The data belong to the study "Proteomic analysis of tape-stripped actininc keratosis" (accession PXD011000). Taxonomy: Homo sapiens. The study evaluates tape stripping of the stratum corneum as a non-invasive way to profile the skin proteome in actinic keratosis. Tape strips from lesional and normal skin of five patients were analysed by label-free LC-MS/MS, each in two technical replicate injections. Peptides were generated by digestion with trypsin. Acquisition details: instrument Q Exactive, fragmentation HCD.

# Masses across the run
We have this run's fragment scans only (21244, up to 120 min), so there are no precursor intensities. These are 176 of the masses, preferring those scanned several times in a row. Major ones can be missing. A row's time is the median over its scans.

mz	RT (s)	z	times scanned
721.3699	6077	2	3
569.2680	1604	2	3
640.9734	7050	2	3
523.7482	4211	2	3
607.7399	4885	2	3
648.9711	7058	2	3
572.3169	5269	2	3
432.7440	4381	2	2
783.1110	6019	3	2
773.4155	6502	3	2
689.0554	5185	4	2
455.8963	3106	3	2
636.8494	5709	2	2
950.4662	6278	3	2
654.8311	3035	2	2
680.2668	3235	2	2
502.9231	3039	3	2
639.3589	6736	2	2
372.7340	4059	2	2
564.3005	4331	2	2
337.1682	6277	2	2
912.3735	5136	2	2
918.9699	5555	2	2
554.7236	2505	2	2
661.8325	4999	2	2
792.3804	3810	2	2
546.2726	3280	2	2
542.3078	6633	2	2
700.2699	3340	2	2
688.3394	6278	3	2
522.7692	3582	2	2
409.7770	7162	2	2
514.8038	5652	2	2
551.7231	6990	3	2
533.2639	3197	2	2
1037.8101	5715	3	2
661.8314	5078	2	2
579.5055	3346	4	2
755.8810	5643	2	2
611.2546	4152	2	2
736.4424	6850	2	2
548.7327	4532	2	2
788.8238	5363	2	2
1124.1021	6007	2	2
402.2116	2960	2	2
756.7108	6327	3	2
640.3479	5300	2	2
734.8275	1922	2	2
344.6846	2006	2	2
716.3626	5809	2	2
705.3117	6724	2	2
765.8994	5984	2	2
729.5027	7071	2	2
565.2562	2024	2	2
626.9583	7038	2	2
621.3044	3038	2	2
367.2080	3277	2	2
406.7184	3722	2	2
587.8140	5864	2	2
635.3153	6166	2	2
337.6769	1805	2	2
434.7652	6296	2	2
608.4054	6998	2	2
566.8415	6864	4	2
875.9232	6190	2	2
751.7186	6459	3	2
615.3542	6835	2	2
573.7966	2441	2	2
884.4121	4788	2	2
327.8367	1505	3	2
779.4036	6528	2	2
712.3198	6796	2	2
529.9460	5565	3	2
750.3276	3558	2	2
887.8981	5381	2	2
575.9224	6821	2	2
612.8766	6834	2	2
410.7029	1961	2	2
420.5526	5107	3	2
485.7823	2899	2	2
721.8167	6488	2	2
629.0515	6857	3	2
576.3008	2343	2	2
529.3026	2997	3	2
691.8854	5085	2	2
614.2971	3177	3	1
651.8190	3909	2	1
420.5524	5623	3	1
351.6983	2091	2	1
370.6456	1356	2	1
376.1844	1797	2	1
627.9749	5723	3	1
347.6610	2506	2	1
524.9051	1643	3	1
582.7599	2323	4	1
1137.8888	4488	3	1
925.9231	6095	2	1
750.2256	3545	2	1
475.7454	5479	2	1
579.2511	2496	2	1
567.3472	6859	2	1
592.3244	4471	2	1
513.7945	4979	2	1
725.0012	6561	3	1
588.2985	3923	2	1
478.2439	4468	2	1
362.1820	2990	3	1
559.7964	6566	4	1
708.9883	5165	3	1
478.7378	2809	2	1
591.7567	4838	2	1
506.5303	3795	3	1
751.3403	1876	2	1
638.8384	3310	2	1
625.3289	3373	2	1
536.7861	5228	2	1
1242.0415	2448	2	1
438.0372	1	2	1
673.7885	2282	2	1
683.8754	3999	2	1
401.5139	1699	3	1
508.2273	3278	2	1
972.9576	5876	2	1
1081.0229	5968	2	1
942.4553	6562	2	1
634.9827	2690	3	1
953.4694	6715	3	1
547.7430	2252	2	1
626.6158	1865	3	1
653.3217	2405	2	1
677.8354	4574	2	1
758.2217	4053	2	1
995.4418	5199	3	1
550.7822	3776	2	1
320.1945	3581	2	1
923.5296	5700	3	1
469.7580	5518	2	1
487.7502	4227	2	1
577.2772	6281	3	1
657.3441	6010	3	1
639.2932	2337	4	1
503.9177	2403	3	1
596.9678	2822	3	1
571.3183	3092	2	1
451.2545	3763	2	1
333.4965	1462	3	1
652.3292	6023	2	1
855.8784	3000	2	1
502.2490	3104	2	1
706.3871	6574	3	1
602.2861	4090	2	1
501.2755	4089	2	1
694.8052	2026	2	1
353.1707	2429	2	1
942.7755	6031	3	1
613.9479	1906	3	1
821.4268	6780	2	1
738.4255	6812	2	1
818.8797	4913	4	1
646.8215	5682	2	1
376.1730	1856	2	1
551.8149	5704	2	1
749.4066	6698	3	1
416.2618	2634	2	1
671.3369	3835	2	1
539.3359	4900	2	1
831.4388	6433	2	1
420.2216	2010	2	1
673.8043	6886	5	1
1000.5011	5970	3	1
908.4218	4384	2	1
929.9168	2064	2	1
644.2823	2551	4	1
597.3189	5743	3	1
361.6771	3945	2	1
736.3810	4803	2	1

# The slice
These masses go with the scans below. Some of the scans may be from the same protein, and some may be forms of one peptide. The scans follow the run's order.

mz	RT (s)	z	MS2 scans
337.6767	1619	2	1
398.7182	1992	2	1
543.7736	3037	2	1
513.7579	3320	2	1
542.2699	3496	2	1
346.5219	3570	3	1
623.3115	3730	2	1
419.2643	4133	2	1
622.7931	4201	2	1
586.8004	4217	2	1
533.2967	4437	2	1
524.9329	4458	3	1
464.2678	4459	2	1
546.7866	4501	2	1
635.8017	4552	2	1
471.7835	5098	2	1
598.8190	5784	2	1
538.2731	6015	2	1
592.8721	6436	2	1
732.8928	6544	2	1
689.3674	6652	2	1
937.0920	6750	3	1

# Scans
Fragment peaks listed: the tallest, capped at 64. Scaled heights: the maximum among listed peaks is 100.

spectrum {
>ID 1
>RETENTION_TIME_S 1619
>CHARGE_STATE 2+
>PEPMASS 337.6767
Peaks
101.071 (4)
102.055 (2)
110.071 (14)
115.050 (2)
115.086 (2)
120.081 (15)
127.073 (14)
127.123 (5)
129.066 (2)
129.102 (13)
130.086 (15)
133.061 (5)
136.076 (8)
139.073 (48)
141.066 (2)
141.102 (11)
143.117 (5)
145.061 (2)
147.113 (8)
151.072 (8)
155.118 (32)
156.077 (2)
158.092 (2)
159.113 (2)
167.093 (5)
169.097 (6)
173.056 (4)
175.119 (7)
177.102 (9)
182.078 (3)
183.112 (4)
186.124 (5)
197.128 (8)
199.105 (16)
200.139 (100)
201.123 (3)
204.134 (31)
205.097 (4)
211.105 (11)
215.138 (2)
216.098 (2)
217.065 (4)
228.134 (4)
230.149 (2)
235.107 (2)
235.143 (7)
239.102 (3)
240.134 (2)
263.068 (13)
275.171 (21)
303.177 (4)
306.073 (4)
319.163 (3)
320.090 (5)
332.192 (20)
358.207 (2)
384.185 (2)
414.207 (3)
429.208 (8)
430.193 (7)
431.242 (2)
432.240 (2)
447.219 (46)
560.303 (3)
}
Plausible peptides:
1. AGVENGK (60%)
2. another sequence or form (40%)
Annotation: a2 101.071, immonium E 102.055, b2 129.066, y1-H2O 129.102, y1-NH3 130.086, y1 147.113, y2-H2O 186.124, a3 200.139, y2 204.134, b3 228.134, y4-H2O 429.208, y4-NH3 430.193, y4 447.219

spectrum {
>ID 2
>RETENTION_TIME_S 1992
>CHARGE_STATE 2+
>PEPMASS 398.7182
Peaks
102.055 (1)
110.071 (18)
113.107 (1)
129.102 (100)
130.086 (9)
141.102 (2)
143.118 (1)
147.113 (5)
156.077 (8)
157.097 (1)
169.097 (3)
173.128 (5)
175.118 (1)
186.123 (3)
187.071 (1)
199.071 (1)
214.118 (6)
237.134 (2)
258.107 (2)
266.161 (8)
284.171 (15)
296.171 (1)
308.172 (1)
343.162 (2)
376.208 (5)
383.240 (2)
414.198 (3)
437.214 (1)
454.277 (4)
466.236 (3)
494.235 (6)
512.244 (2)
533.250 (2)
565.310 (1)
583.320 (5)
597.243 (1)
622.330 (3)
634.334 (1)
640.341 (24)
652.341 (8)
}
Plausible peptides:
1. [+57.0215]-VGEAVHK (85%)
2. another sequence or form (15%)
From: Serpin A12 (SERPINA12, Q8IW75)
Annotation: immonium E 102.055, immonium H 110.071, a1 129.102, y1-NH3 130.086, y1 147.113, b1 157.097, a2 186.123, int. GE 187.071, b2 214.118, int. VH 237.134, int. GEA 258.107, y2-H2O 266.161, y2 284.171, int. AVH 308.172, b3 343.162, y3 383.240, b4 414.198, int. EAVH 437.214, y4 454.277, y5-H2O 565.310, y5 583.320, y6-H2O 622.330, y6 640.341

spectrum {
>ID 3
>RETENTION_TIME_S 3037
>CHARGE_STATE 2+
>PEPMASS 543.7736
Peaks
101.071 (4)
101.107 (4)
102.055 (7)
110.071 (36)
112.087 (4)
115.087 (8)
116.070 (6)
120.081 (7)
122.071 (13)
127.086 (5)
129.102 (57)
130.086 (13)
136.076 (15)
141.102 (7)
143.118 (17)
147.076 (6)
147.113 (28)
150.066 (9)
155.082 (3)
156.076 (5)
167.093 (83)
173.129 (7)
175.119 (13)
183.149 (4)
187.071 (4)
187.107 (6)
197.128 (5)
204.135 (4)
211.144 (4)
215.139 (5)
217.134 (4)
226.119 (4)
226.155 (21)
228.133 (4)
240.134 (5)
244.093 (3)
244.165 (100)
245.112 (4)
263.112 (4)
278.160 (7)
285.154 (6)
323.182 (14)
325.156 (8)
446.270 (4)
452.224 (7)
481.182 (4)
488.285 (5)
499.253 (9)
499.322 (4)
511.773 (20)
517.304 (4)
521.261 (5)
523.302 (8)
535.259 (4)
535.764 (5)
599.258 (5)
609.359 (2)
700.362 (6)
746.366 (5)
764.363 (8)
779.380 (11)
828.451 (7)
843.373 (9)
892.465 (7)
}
Plausible peptides:
1. [+57.0215]-HKEM[+15.9949]PFPK (60%)
2. H[+57.0215]KEM[+15.9949]PFPK (30%)
From: Beta-casein (CSN2, P02666, Bos taurus), a common contaminant
Annotation, taking the likeliest candidate: immonium K 101.107, immonium E 102.055, immonium H 110.071, immonium F 120.081, y1-H2O 129.102, y1-NH3 130.086, y1 147.113, a1 167.093, y2-H2O 226.155, y2 244.165, b2 323.182, b3 452.224, y4 488.285, precursor-CH4SO^2 511.773, precursor-NH3^2 535.259, precursor-NH3^2 M+1 535.764, b4 599.258, y6-CH4SO 700.362, y6 764.363, b6-CH4SO 779.380, b6 843.373, y7 892.465

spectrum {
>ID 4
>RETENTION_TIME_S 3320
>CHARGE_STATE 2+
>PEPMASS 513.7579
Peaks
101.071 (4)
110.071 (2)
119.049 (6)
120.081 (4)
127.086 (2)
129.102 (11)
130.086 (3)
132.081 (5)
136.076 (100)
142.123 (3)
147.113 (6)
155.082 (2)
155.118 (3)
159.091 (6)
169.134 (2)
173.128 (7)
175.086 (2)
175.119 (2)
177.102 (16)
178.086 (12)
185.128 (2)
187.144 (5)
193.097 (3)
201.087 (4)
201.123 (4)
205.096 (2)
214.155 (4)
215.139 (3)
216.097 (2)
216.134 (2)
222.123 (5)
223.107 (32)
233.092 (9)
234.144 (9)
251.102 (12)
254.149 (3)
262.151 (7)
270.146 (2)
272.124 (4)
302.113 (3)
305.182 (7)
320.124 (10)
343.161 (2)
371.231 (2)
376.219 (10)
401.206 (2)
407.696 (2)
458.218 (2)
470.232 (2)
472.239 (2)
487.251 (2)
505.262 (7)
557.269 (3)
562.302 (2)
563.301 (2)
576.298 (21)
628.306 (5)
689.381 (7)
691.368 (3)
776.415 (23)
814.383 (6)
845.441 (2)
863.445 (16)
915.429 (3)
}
Plausible peptides:
1. YSSLAEAASK (99%)
From: Carbonic anhydrase 1 (CA1, P00915)
Annotation: y1-H2O 129.102, y1-NH3 130.086, immonium Y 136.076, y1 147.113, int. SL-CO 173.128, int. LA 185.128, int. AE 201.087, int. SL 201.123, y2-H2O 216.134, a2 223.107, b2-H2O 233.092, y2 234.144, b2 251.102, int. AEA 272.124, y3 305.182, b3-H2O 320.124, int. AEAA 343.161, y4 376.219, y5-H2O 487.251, y5 505.262, y6 576.298, y7 689.381, y8 776.415, y9-H2O 845.441, y9 863.445

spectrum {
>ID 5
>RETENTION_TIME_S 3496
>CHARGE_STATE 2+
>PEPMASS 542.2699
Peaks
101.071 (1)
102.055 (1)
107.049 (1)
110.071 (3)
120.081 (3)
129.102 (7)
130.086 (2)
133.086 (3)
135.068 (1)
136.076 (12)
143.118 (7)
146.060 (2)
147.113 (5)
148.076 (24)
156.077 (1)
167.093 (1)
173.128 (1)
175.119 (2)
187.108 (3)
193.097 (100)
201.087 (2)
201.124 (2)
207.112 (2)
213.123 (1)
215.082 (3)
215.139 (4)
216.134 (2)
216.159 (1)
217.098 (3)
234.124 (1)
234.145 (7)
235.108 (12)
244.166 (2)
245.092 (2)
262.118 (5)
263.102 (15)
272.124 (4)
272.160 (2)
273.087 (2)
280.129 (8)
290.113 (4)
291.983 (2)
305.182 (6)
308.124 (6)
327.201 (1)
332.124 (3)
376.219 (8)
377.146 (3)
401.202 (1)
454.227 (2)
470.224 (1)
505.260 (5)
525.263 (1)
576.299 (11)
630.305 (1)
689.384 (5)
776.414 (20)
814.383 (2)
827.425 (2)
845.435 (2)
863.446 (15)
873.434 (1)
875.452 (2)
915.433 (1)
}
Compared with scan 4, this peptide measures about 57.02 Da heavier. Shared peaks include that scan's y2, y3, y4, y5, y6, y7, y8 and y9. Shifted by that mass: scan 4's b2 to 308.124.
Plausible peptides:
1. [+57.0215]-YSSLAEAASK (80%)
2. another sequence or form (20%)
From: Carbonic anhydrase 1 (CA1, P00915), if the peptide is right
Annotation: immonium E 102.055, y1-H2O 129.102, y1-NH3 130.086, immonium Y 136.076, y1 147.113, int. SL-CO 173.128, a1 193.097, int. AE 201.087, int. SL 201.124, y2-H2O 216.134, y2 234.145, int. AEA 272.124, int. SLA 272.160, a2 280.129, b2-H2O 290.113, y3 305.182, b2 308.124, y4 376.219, b3-H2O 377.146, int. SLAE 401.202, y5 505.260, y6 576.299, y7 689.384, y8 776.414, y9-H2O 845.435, y9 863.446

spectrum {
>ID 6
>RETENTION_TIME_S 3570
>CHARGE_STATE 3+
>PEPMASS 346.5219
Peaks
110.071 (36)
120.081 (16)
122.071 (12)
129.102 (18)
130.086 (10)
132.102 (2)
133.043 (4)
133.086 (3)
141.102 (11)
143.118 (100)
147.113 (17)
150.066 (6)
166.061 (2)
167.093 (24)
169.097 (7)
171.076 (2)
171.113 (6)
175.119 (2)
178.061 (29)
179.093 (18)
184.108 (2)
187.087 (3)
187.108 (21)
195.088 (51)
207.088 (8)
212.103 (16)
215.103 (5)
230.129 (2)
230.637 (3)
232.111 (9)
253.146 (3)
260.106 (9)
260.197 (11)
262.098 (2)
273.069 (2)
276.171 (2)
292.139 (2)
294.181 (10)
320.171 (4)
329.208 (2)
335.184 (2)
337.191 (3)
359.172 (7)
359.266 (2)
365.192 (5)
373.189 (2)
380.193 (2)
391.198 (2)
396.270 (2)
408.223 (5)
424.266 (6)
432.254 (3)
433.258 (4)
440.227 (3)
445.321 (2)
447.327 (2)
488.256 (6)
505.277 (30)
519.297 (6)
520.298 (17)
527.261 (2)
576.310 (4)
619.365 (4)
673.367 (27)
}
Plausible peptides:
1. [+57.0215]-IGHPAPNFK (45%)
2. IGH[+57.0215]PAPNFK (25%)
3. another sequence or form (30%)
From: Peroxiredoxin-1 (PRDX1, Q06830), if the peptide is right
Annotation, taking the likeliest candidate: immonium H 110.071, immonium F 120.081, y1-H2O 129.102, y1-NH3 130.086, int. PA-CO 141.102, a1 143.118, y1 147.113, int. GH-CO 167.093, int. PA 169.097, b1 171.113, int. PN-CO 184.108, int. GH 195.088, int. PN 212.103, y4^2 253.146, y2-H2O 276.171, int. GHP 292.139, y2 294.181, int. PNF 359.172, b3 365.192, int. PAPN 380.193, y3-NH3 391.198, y3 408.223, y4 505.277, int. PAPNF 527.261, y5 576.310, y6 673.367

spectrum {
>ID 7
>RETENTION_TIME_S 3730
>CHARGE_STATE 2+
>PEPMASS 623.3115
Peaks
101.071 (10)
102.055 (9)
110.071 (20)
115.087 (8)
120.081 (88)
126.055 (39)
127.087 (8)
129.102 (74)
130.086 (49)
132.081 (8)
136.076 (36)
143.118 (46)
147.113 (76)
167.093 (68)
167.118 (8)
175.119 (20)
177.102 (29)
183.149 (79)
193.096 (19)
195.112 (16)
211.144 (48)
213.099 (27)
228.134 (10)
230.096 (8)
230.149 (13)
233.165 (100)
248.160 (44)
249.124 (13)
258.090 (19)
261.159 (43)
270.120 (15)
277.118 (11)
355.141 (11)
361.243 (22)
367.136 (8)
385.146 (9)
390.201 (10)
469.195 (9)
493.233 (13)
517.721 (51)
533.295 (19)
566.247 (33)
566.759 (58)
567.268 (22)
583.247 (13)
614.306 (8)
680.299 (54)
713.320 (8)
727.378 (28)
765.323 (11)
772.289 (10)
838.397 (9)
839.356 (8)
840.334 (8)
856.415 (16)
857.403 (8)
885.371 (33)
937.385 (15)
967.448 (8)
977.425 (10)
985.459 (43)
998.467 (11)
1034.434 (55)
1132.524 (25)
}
Plausible peptides:
1. IFEEH[+57.0215]GDLTK (75%)
2. another sequence or form (25%)
From: Serpin A12 (SERPINA12, Q8IW75), if the peptide is right
Annotation: immonium E 102.055, immonium H 110.071, immonium F 120.081, y1-H2O 129.102, y1-NH3 130.086, y1 147.113, y2-H2O 230.149, a2 233.165, y2 248.160, int. FE-CO 249.124, b2 261.159, int. FE 277.118, y3 361.243, int. H[+57.0215]GD 367.136, b3 390.201, y8^2 493.233, y5 533.295, y9^2 566.759, precursor-H2O^2 614.306, b5 713.320, y6 727.378, y7-H2O 838.397, y7 856.415, b7 885.371, y8-H2O 967.448, y8 985.459, b8 998.467, y9 1132.524

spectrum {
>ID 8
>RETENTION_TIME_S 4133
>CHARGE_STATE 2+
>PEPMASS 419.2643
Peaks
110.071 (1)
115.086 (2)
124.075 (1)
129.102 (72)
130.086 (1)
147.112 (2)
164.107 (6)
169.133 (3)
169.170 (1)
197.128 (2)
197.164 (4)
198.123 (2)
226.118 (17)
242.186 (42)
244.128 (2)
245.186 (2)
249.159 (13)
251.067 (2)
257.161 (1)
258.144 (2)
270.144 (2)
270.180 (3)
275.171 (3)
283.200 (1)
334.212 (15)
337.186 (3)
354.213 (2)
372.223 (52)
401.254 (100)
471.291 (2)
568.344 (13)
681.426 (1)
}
Plausible peptides:
1. [+57.0215]-VLPVPQK (90%)
From: Beta-casein (CSN2, P02666, Bos taurus), a common contaminant
Annotation: a1 129.102, y1-NH3 130.086, y1 147.112, int. PV-CO 169.133, int. PV 197.128, int. PQ-CO 198.123, int. PQ 226.118, a2 242.186, y2-H2O 257.161, y2-NH3 258.144, b2 270.180, y2 275.171, y3-H2O 354.213, y3 372.223, y4 471.291, y5 568.344, y6 681.426

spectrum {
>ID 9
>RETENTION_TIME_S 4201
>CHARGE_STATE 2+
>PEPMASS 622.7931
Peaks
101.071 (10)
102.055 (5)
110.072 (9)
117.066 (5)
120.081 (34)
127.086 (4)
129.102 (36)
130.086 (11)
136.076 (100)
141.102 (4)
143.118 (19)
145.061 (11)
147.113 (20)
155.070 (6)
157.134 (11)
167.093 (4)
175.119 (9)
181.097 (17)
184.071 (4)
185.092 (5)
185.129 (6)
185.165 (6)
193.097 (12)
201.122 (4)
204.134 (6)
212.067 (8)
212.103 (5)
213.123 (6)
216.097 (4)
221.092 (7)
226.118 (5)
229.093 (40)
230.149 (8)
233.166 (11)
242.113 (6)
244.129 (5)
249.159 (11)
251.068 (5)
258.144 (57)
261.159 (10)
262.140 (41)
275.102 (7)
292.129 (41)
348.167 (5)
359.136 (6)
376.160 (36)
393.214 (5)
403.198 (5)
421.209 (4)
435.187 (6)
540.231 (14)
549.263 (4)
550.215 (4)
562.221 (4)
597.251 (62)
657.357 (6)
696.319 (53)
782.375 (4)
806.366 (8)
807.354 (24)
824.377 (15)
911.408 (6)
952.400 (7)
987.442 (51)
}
Plausible peptides:
1. SGIYQVGYDDK (99%)
From: Serpin A12 (SERPINA12, Q8IW75)
Annotation: immonium Q 101.071, a2 117.066, y1-H2O 129.102, y1-NH3 130.086, immonium Y 136.076, b2 145.061, y1 147.113, int. GY-CO 193.097, int. GY 221.092, a3 230.149, y2-H2O 244.129, b3 258.144, y2 262.140, int. YQ 292.129, a4 393.214, b4-H2O 403.198, b4 421.209, int. VGYD 435.187, y4 540.231, b5 549.263, y5 597.251, y6 696.319, y7-H2O 806.366, y7-NH3 807.354, y7 824.377, y8 987.442

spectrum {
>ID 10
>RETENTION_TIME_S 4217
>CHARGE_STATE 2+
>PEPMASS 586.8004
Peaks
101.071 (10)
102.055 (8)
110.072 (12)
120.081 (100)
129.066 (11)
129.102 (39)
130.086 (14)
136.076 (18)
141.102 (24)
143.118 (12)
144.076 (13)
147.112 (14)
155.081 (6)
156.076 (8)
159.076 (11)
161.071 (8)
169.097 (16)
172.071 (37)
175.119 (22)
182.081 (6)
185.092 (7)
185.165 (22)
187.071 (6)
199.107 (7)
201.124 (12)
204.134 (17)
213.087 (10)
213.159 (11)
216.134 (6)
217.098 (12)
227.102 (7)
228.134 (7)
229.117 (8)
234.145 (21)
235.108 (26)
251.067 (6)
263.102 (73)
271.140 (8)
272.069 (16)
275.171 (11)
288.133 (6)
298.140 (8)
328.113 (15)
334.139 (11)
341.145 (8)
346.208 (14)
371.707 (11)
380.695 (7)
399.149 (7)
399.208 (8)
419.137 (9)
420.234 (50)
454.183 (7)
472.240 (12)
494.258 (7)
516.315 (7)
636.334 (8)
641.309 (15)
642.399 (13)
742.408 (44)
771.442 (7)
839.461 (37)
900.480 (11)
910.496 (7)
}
Plausible peptides: not identified

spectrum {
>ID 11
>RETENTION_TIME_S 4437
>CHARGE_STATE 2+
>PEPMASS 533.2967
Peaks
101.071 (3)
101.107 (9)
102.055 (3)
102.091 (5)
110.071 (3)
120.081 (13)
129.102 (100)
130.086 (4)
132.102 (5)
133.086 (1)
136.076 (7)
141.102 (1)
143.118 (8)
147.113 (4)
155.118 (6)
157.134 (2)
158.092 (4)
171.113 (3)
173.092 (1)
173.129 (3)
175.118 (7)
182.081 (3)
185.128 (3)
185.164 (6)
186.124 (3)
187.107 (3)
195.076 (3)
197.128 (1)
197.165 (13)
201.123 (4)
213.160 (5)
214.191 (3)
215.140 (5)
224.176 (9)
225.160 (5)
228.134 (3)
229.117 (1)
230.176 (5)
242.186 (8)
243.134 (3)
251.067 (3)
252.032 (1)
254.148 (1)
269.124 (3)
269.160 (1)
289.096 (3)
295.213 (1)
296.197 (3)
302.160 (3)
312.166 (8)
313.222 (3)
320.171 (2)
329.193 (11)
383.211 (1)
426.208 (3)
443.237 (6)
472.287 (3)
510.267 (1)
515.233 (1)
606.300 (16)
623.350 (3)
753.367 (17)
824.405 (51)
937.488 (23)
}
Plausible peptides:
1. KLAFYNPGR (99%)
From: Serpin A12 (SERPINA12, Q8IW75)
Annotation: a1 101.107, immonium F 120.081, immonium Y 136.076, int. LA-CO 157.134, y1-NH3 158.092, y1 175.118, int. LA 185.128, a2 214.191, b2-H2O 224.176, b2-NH3 225.160, b2 242.186, int. NPG 269.124, b3-H2O 295.213, b3-NH3 296.197, y3-NH3 312.166, b3 313.222, y3 329.193, y4-NH3 426.208, y4 443.237, y5 606.300, b5 623.350, y6 753.367, y7 824.405, y8 937.488

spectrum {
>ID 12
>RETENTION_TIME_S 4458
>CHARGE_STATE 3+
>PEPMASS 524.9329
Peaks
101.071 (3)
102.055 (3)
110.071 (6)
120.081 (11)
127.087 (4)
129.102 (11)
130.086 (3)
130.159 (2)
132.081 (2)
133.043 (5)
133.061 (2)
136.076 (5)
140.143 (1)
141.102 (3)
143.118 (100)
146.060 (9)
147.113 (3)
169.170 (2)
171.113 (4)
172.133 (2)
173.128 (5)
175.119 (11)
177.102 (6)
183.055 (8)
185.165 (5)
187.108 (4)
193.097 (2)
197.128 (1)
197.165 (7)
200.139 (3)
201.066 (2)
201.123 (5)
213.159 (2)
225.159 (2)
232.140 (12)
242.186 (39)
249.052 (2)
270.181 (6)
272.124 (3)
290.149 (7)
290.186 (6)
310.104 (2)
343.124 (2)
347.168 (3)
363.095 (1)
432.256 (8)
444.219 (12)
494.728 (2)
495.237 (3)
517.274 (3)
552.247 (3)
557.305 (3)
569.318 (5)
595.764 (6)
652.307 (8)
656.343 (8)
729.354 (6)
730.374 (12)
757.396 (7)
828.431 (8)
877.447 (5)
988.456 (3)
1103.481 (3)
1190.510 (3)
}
Plausible peptides:
1. [+57.0215]-LVLSDC[+57.0215]ATSHGSLR (85%)
2. another sequence or form (15%)
From: BPI fold-containing family B member 1 (BPIFB1, Q8TDL5)
Annotation: immonium H 110.071, immonium C(cam) 133.043, a1 143.118, b1 171.113, int. LS-CO 173.128, y1 175.119, int. VL-CO 185.165, int. LS 201.123, int. VL 213.159, a2 242.186, b2 270.181, int. SDC[+57.0215] 363.095, y4 432.256, y9^2 494.728, y10^2 552.247, y5 569.318, y11^2 595.764, y12^2 652.307, y6 656.343, y7 757.396, y8 828.431, y9 988.456, y10 1103.481, y11 1190.510

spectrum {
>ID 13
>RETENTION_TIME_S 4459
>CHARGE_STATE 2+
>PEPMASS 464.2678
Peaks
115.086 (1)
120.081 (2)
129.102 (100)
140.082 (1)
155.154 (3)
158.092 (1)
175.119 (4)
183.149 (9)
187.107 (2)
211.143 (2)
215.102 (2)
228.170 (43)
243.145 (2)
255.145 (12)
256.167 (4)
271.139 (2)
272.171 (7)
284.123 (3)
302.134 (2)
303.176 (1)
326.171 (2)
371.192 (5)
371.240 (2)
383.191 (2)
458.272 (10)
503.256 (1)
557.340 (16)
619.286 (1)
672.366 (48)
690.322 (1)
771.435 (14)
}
Plausible peptides:
1. [+57.0215]-VVDVSVPR (90%)
From: Serpin A12 (SERPINA12, Q8IW75)
Annotation: a1 129.102, y1-NH3 158.092, y1 175.119, int. VS 187.107, int. VD 215.102, a2 228.170, y2-NH3 255.145, b2 256.167, y2 272.171, int. DVS-H2O 284.123, int. DVS 302.134, b3 371.192, y3 371.240, y4 458.272, y5 557.340, y6 672.366, y7 771.435

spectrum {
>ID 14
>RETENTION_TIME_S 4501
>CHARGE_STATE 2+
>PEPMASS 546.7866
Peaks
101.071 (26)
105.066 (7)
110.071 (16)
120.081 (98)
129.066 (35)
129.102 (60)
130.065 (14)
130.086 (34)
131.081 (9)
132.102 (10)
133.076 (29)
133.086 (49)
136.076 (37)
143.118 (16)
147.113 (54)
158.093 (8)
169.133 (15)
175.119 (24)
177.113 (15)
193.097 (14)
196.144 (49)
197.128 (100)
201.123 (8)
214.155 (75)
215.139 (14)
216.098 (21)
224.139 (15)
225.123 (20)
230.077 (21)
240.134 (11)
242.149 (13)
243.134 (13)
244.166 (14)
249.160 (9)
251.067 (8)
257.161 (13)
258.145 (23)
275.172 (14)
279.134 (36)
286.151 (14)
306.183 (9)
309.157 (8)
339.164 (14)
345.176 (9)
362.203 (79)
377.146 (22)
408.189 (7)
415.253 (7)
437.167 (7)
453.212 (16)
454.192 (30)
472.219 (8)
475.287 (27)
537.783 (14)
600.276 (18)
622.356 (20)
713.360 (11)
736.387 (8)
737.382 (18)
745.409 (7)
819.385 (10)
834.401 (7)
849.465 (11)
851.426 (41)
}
Plausible peptides:
1. QINDFISQK (99%)
From: Serpin A12 (SERPINA12, Q8IW75)
Annotation: a1 101.071, immonium F 120.081, y1-H2O 129.102, y1-NH3 130.086, y1 147.113, int. IS 201.123, a2 214.155, int. SQ 216.098, b2-H2O 224.139, b2-NH3 225.123, int. ND 230.077, b2 242.149, y2-H2O 257.161, y2-NH3 258.145, y2 275.172, b3-NH3 339.164, y3-NH3 345.176, y3 362.203, int. NDF 377.146, b4-H2O 453.212, b4-NH3 454.192, y4 475.287, precursor-H2O^2 537.783, b5-H2O 600.276, y5 622.356, b6-H2O 713.360, y6 737.382, y7-NH3 834.401, y7 851.426

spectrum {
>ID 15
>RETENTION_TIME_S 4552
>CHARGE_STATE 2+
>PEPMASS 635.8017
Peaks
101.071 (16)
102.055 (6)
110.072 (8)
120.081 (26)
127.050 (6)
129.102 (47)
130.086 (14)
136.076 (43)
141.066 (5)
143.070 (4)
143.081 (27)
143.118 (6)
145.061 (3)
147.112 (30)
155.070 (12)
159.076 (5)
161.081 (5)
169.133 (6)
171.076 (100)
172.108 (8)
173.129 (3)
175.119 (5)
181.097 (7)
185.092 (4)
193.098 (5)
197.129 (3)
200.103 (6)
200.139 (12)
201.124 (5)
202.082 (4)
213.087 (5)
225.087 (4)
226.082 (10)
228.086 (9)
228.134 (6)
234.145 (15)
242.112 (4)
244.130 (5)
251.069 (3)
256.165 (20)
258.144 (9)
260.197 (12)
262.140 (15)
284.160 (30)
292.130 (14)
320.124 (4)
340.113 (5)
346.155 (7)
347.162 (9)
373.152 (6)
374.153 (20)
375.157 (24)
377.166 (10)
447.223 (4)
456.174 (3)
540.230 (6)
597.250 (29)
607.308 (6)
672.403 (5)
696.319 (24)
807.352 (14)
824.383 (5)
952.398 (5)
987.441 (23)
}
Against scan 9, the neutral mass is about 26.02 Da heavier. The peaks in common include that scan's y1, y2, y4, y5, y6, y7 and y8. Shifted by that mass: that scan's b2 to 171.076, b3 to 284.160, b4 to 447.223.
Plausible peptides:
1. [+26.0157]-SGIYQVGYDDK (85%)
2. another sequence or form (15%)
From: Serpin A12 (SERPINA12, Q8IW75)
Annotation: immonium Q 101.071, y1-H2O 129.102, y1-NH3 130.086, immonium Y 136.076, a2 143.081, y1 147.112, b2 171.076, int. QV-CO 200.139, int. QV 228.134, y2-H2O 244.130, a3 256.165, y2 262.140, b3 284.160, int. YQ 292.130, y3 377.166, b4 447.223, y4 540.230, y5 597.250, y6 696.319, y7-NH3 807.352, y7 824.383, y8 987.441

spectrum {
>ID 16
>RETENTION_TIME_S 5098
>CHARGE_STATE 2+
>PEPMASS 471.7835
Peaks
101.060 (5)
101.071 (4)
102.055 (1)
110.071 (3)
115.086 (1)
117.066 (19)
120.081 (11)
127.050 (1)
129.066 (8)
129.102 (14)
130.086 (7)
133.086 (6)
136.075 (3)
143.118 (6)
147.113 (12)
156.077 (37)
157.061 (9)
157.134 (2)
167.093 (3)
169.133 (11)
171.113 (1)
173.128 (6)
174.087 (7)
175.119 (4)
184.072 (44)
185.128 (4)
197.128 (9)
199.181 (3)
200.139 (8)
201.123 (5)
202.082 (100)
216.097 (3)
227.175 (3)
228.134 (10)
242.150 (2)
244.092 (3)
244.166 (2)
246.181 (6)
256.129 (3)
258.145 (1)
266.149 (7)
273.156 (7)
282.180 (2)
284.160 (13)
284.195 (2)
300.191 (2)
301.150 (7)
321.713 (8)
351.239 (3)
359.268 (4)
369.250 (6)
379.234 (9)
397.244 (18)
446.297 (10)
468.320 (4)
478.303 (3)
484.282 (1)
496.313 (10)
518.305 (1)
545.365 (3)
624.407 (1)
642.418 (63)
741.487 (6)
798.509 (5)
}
Plausible peptides:
1. [+57.0215]-SGVPVSLVK (90%)
From: BPI fold-containing family B member 1 (BPIFB1, Q8TDL5)
Annotation: a1 117.066, y1-H2O 129.102, y1-NH3 130.086, y1 147.113, int. VP-CO 169.133, int. SL-CO 173.128, a2 174.087, b2-H2O 184.072, int. VP 197.128, int. SL 201.123, b2 202.082, y2 246.181, int. PVS-H2O 266.149, a3 273.156, int. VSL-H2O 282.180, int. PVS 284.160, int. VSL 300.191, b3 301.150, y6^2 321.713, y3 359.268, int. PVSL 397.244, y4 446.297, int. PVSLV 496.313, y5 545.365, y6-H2O 624.407, y6 642.418, y7 741.487, y8 798.509

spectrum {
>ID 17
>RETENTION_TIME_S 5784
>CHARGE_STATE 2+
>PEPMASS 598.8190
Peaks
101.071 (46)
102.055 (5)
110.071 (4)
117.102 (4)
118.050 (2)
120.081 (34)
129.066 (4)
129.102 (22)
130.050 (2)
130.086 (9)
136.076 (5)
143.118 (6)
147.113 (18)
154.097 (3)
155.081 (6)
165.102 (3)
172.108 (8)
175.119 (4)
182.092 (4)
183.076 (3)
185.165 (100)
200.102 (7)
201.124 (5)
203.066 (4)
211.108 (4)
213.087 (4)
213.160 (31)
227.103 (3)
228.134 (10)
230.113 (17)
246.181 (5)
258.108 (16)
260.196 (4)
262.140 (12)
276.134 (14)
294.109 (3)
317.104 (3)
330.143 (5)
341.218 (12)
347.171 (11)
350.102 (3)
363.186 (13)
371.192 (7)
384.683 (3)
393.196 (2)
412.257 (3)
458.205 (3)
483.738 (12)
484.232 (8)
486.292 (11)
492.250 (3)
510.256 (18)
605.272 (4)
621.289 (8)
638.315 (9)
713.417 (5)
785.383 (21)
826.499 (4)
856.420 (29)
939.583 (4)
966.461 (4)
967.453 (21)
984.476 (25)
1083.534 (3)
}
Plausible peptides:
1. LVQAFQFTDK (99%)
From: Peroxiredoxin-1 (PRDX1, Q06830)
Annotation: immonium Q 101.071, immonium F 120.081, y1-H2O 129.102, y1-NH3 130.086, y1 147.113, int. QA-CO 172.108, a2 185.165, int. QA 200.102, b2 213.160, int. VQ 228.134, y2 262.140, int. FQ 276.134, b3 341.218, int. QAF 347.171, y3 363.186, y6-NH3^2 384.683, y6^2 393.196, b4 412.257, y8-H2O^2 483.738, y8-NH3^2 484.232, y4-H2O 492.250, y4 510.256, y5-NH3 621.289, y5 638.315, y6 785.383, y7 856.420, y8-H2O 966.461, y8-NH3 967.453, y8 984.476

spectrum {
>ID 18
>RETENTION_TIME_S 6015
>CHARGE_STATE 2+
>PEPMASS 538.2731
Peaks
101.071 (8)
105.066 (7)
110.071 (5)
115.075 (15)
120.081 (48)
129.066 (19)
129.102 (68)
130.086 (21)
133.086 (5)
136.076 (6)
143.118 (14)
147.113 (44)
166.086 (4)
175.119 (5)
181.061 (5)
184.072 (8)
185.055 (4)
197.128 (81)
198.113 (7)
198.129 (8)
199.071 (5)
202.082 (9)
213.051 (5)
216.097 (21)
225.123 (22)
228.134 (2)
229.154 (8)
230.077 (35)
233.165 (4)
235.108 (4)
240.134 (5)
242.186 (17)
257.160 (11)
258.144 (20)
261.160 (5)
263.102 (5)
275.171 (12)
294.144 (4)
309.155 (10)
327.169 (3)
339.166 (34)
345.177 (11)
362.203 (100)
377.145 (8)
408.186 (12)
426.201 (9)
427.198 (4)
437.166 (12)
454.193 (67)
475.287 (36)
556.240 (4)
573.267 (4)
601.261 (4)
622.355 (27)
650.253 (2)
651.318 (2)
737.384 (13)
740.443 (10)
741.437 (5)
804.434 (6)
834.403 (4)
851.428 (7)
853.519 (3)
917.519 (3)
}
Compared with scan 14, this peptide measures about 17.03 Da lighter. Recurring here: scan 14's y1, y2, y3, y4, y5, y6 and y7. Shifted by that mass: scan 14's b2 to 225.123.
Plausible peptides:
1. [-17.0265]-QINDFISQK (99%)
From: Serpin A12 (SERPINA12, Q8IW75)
Annotation: immonium Q 101.071, immonium F 120.081, y1-H2O 129.102, y1-NH3 130.086, y1 147.113, a2 197.128, int. ND-CO 202.082, int. SQ 216.097, b2 225.123, int. IN 228.134, int. ND 230.077, int. FI-CO 233.165, int. DF-CO 235.108, y2-H2O 257.160, y2-NH3 258.144, int. FI 261.160, int. DF 263.102, y2 275.171, b3 339.166, y3-NH3 345.177, y3 362.203, int. NDF 377.145, a4 426.201, b4-NH3 437.166, b4 454.193, y4 475.287, a5 573.267, b5 601.261, y5 622.355, y6 737.384, y7-NH3 834.403, y7 851.428

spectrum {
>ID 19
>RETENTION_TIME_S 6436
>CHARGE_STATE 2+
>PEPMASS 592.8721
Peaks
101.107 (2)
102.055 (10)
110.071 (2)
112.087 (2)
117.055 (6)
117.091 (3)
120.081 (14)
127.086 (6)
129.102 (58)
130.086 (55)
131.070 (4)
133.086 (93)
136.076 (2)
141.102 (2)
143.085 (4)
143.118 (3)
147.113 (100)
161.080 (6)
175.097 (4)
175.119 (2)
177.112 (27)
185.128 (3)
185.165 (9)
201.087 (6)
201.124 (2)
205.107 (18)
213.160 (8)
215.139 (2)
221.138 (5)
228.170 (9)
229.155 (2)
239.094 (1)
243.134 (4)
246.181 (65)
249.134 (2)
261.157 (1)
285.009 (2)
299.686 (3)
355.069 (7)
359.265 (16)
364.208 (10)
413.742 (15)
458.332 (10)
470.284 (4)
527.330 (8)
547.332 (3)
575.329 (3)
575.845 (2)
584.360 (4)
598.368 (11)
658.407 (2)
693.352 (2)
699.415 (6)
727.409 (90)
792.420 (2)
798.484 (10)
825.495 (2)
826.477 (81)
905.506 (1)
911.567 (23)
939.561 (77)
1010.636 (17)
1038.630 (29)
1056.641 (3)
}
Plausible peptides:
1. [+57.0215]-RSLIAEVLVK (25%)
2. another sequence or form (75%)
From: Secretoglobin family 1D member 2 (SCGB1D2, O95969), if the peptide is right
Annotation: immonium K 101.107, immonium E 102.055, immonium R-NH3 112.087, y1-H2O 129.102, y1-NH3 130.086, y1 147.113, int. IA 185.128, int. VL-CO 185.165, int. AE 201.087, int. SL 201.124, int. VL 213.160, y2-H2O 228.170, y2-NH3 229.155, y2 246.181, b5^2 299.686, y3 359.265, b6^2 364.208, b7^2 413.742, y4 458.332, b8^2 470.284, b4 527.330, precursor-NH3^2 584.360, b5 598.368, y6 658.407, a6 699.415, b6 727.409, a7 798.484, b7 826.477, a8 911.567, b8 939.561, a9 1010.636, b9 1038.630

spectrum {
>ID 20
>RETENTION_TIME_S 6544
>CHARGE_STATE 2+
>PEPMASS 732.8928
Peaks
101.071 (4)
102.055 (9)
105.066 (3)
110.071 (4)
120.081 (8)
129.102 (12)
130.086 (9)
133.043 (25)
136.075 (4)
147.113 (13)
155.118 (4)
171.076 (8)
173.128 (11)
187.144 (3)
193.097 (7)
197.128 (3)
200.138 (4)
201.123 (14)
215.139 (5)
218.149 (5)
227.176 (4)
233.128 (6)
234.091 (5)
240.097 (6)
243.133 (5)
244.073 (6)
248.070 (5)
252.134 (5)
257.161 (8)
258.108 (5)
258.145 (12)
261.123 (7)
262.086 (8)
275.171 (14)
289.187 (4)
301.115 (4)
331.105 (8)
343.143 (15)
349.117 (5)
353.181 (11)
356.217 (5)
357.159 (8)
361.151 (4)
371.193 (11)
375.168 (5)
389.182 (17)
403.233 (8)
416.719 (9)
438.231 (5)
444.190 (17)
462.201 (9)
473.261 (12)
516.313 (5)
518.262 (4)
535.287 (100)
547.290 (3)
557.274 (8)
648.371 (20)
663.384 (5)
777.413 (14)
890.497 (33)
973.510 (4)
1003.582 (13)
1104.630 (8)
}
Plausible peptides:
1. LSC[+57.0215]TILEIPYQK (99%)
From: Serpin A12 (SERPINA12, Q8IW75)
Annotation: immonium Q 101.071, immonium E 102.055, y1-H2O 129.102, y1-NH3 130.086, immonium C(cam) 133.043, immonium Y 136.075, y1 147.113, a2 173.128, int. TI-CO 187.144, int. TI-H2O 197.128, b2 201.123, int. TI 215.139, int. IL 227.176, int. PY-CO 233.128, int. C[+57.0215]T-CO 234.091, int. LE 243.133, int. C[+57.0215]T-H2O 244.073, int. SC[+57.0215] 248.070, y2-H2O 257.161, y2-NH3 258.145, int. PY 261.123, int. C[+57.0215]T 262.086, y2 275.171, int. SC[+57.0215]T-H2O 331.105, b3-H2O 343.143, int. SC[+57.0215]T 349.117, int. ILE 356.217, int. C[+57.0215]TI-H2O 357.159, b3 361.151, int. C[+57.0215]TI 375.168, int. PYQ 389.182, y3 438.231, b4-H2O 444.190, b4 462.201, y4-NH3 518.262, y4 535.287, b5-H2O 557.274, y5 648.371, y6 777.413, y7 890.497, y8 1003.582, y9 1104.630

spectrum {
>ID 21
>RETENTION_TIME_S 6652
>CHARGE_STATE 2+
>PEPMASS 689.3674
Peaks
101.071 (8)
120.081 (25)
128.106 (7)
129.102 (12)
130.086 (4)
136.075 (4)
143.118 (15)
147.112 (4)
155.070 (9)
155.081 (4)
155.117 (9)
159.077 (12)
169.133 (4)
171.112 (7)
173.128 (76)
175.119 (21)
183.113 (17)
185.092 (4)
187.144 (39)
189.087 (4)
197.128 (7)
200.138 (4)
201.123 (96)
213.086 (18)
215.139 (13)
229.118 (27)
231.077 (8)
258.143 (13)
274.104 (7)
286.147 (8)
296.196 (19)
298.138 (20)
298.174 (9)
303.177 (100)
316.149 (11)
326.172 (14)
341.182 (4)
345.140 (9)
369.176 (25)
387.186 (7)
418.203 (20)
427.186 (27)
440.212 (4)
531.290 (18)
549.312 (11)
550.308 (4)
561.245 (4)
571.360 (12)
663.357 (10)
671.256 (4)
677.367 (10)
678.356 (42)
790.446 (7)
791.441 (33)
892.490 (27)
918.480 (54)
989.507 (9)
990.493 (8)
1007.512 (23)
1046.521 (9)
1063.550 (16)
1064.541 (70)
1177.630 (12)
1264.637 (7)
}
Plausible peptides:
1. LSIGN[+0.9840]TLFIDQR (90%)
From: Serpin A12 (SERPINA12, Q8IW75)
Annotation: immonium Q 101.071, immonium F 120.081, int. IG-CO 143.118, int. IG 171.112, a2 173.128, y1 175.119, b2-H2O 183.113, int. TL-CO 187.144, int. TL-H2O 197.128, b2 201.123, int. TL 215.139, int. ID 229.118, int. SIG 258.143, int. GN[+0.9840]T 274.104, y2-NH3 286.147, b3-H2O 296.196, y2 303.177, int. IGN[+0.9840]T 387.186, y3 418.203, y4 531.290, y5 678.356, y6 791.441, y7 892.490, y8-H2O 989.507, y8-NH3 990.493, y8 1007.512, y9-H2O 1046.521, y9 1064.541, y10 1177.630, y11 1264.637

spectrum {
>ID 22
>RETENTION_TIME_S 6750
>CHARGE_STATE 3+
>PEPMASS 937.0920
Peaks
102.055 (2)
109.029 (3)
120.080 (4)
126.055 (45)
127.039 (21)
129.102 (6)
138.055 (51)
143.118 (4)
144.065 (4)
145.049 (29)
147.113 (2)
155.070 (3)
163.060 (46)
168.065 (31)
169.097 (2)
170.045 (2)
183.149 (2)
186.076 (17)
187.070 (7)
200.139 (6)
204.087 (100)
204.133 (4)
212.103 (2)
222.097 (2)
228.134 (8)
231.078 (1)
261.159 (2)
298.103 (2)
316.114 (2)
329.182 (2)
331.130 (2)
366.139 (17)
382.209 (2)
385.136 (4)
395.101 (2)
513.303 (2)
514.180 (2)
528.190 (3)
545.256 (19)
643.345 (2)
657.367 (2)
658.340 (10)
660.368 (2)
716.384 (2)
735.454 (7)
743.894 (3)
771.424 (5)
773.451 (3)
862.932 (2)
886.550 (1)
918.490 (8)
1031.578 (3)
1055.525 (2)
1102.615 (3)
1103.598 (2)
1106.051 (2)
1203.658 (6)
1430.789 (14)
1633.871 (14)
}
Plausible peptides:
1. N[+1378.4757]ITAIFILPDEGK (90%)
From: Serpin A12 (SERPINA12, Q8IW75)
Annotation: immonium E 102.055, immonium F 120.080, y1-H2O 129.102, ox HexNAc fragment 138.055, ox HexNAc fragment 144.065, y1 147.113, ox HexNAc-2H2O 168.065, ox HexNAc-H2O 186.076, int. EG 187.070, a2 200.139, ox HexNAc 204.087, y2 204.133, b2 228.134, int. IF 261.159, b3 329.182, ox HexHexNAc 366.139, b4-H2O 382.209, b5 513.303, ox Hex2HexNAc 528.190, y5 545.256, b6-NH3 643.345, y6 658.340, b6 660.368, y7 771.424, b7 773.451, y8 918.490, y9 1031.578, y10 1102.615, y11 1203.658, Y0 1430.789, Y1 1633.871

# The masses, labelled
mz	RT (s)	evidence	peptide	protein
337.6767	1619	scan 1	AGVENGK (uncertain)	-
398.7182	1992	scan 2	[+57.0215]-VGEAVHK	SERPINA12
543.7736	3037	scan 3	[+57.0215]-HKEM[+15.9949]PFPK (site uncertain)	CSN2 of Bos taurus, a contaminant
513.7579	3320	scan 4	YSSLAEAASK	CA1
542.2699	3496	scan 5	[+57.0215]-YSSLAEAASK (uncertain)	CA1, if the peptide is right
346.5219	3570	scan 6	[+57.0215]-IGHPAPNFK (only a guess)	PRDX1, if the peptide is right
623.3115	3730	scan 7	IFEEH[+57.0215]GDLTK (uncertain)	SERPINA12, if the peptide is right
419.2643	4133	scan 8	[+57.0215]-VLPVPQK	CSN2 of Bos taurus, a contaminant
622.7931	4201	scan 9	SGIYQVGYDDK	SERPINA12
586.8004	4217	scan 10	unassigned	-
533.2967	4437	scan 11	KLAFYNPGR	SERPINA12
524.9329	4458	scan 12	[+57.0215]-LVLSDC[+57.0215]ATSHGSLR	BPIFB1
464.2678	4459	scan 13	[+57.0215]-VVDVSVPR	SERPINA12
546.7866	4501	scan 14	QINDFISQK	SERPINA12
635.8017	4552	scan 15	[+26.0157]-SGIYQVGYDDK	SERPINA12
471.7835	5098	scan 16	[+57.0215]-SGVPVSLVK	BPIFB1
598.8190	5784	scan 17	LVQAFQFTDK	PRDX1
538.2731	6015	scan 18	[-17.0265]-QINDFISQK	SERPINA12
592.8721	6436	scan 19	[+57.0215]-RSLIAEVLVK (only a guess)	SCGB1D2, if the peptide is right
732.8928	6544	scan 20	LSC[+57.0215]TILEIPYQK	SERPINA12
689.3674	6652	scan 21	LSIGN[+0.9840]TLFIDQR	SERPINA12
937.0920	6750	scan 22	N[+1378.4757]ITAIFILPDEGK	SERPINA12

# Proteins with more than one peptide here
- Scans 2, 9, 11, 13, 14, 15, 18, 20, 21 and 22: 8 peptides of Serpin A12 (SERPINA12, Q8IW75). These scans cover residues 62-70, 132-143, 176-184, 244-279, 303-310 and 349-355 of its 414 residues. Scan 7 may belong here too.
- Scans 3 and 8: 2 peptides of Beta-casein (CSN2, P02666, Bos taurus), a common contaminant. These scans cover residues 121-128 and 185-191 of its 224 residues.
- Scans 12 and 16: 2 peptides of BPI fold-containing family B member 1 (BPIFB1, Q8TDL5). These scans cover residues 153-166 and 444-452 of its 484 residues.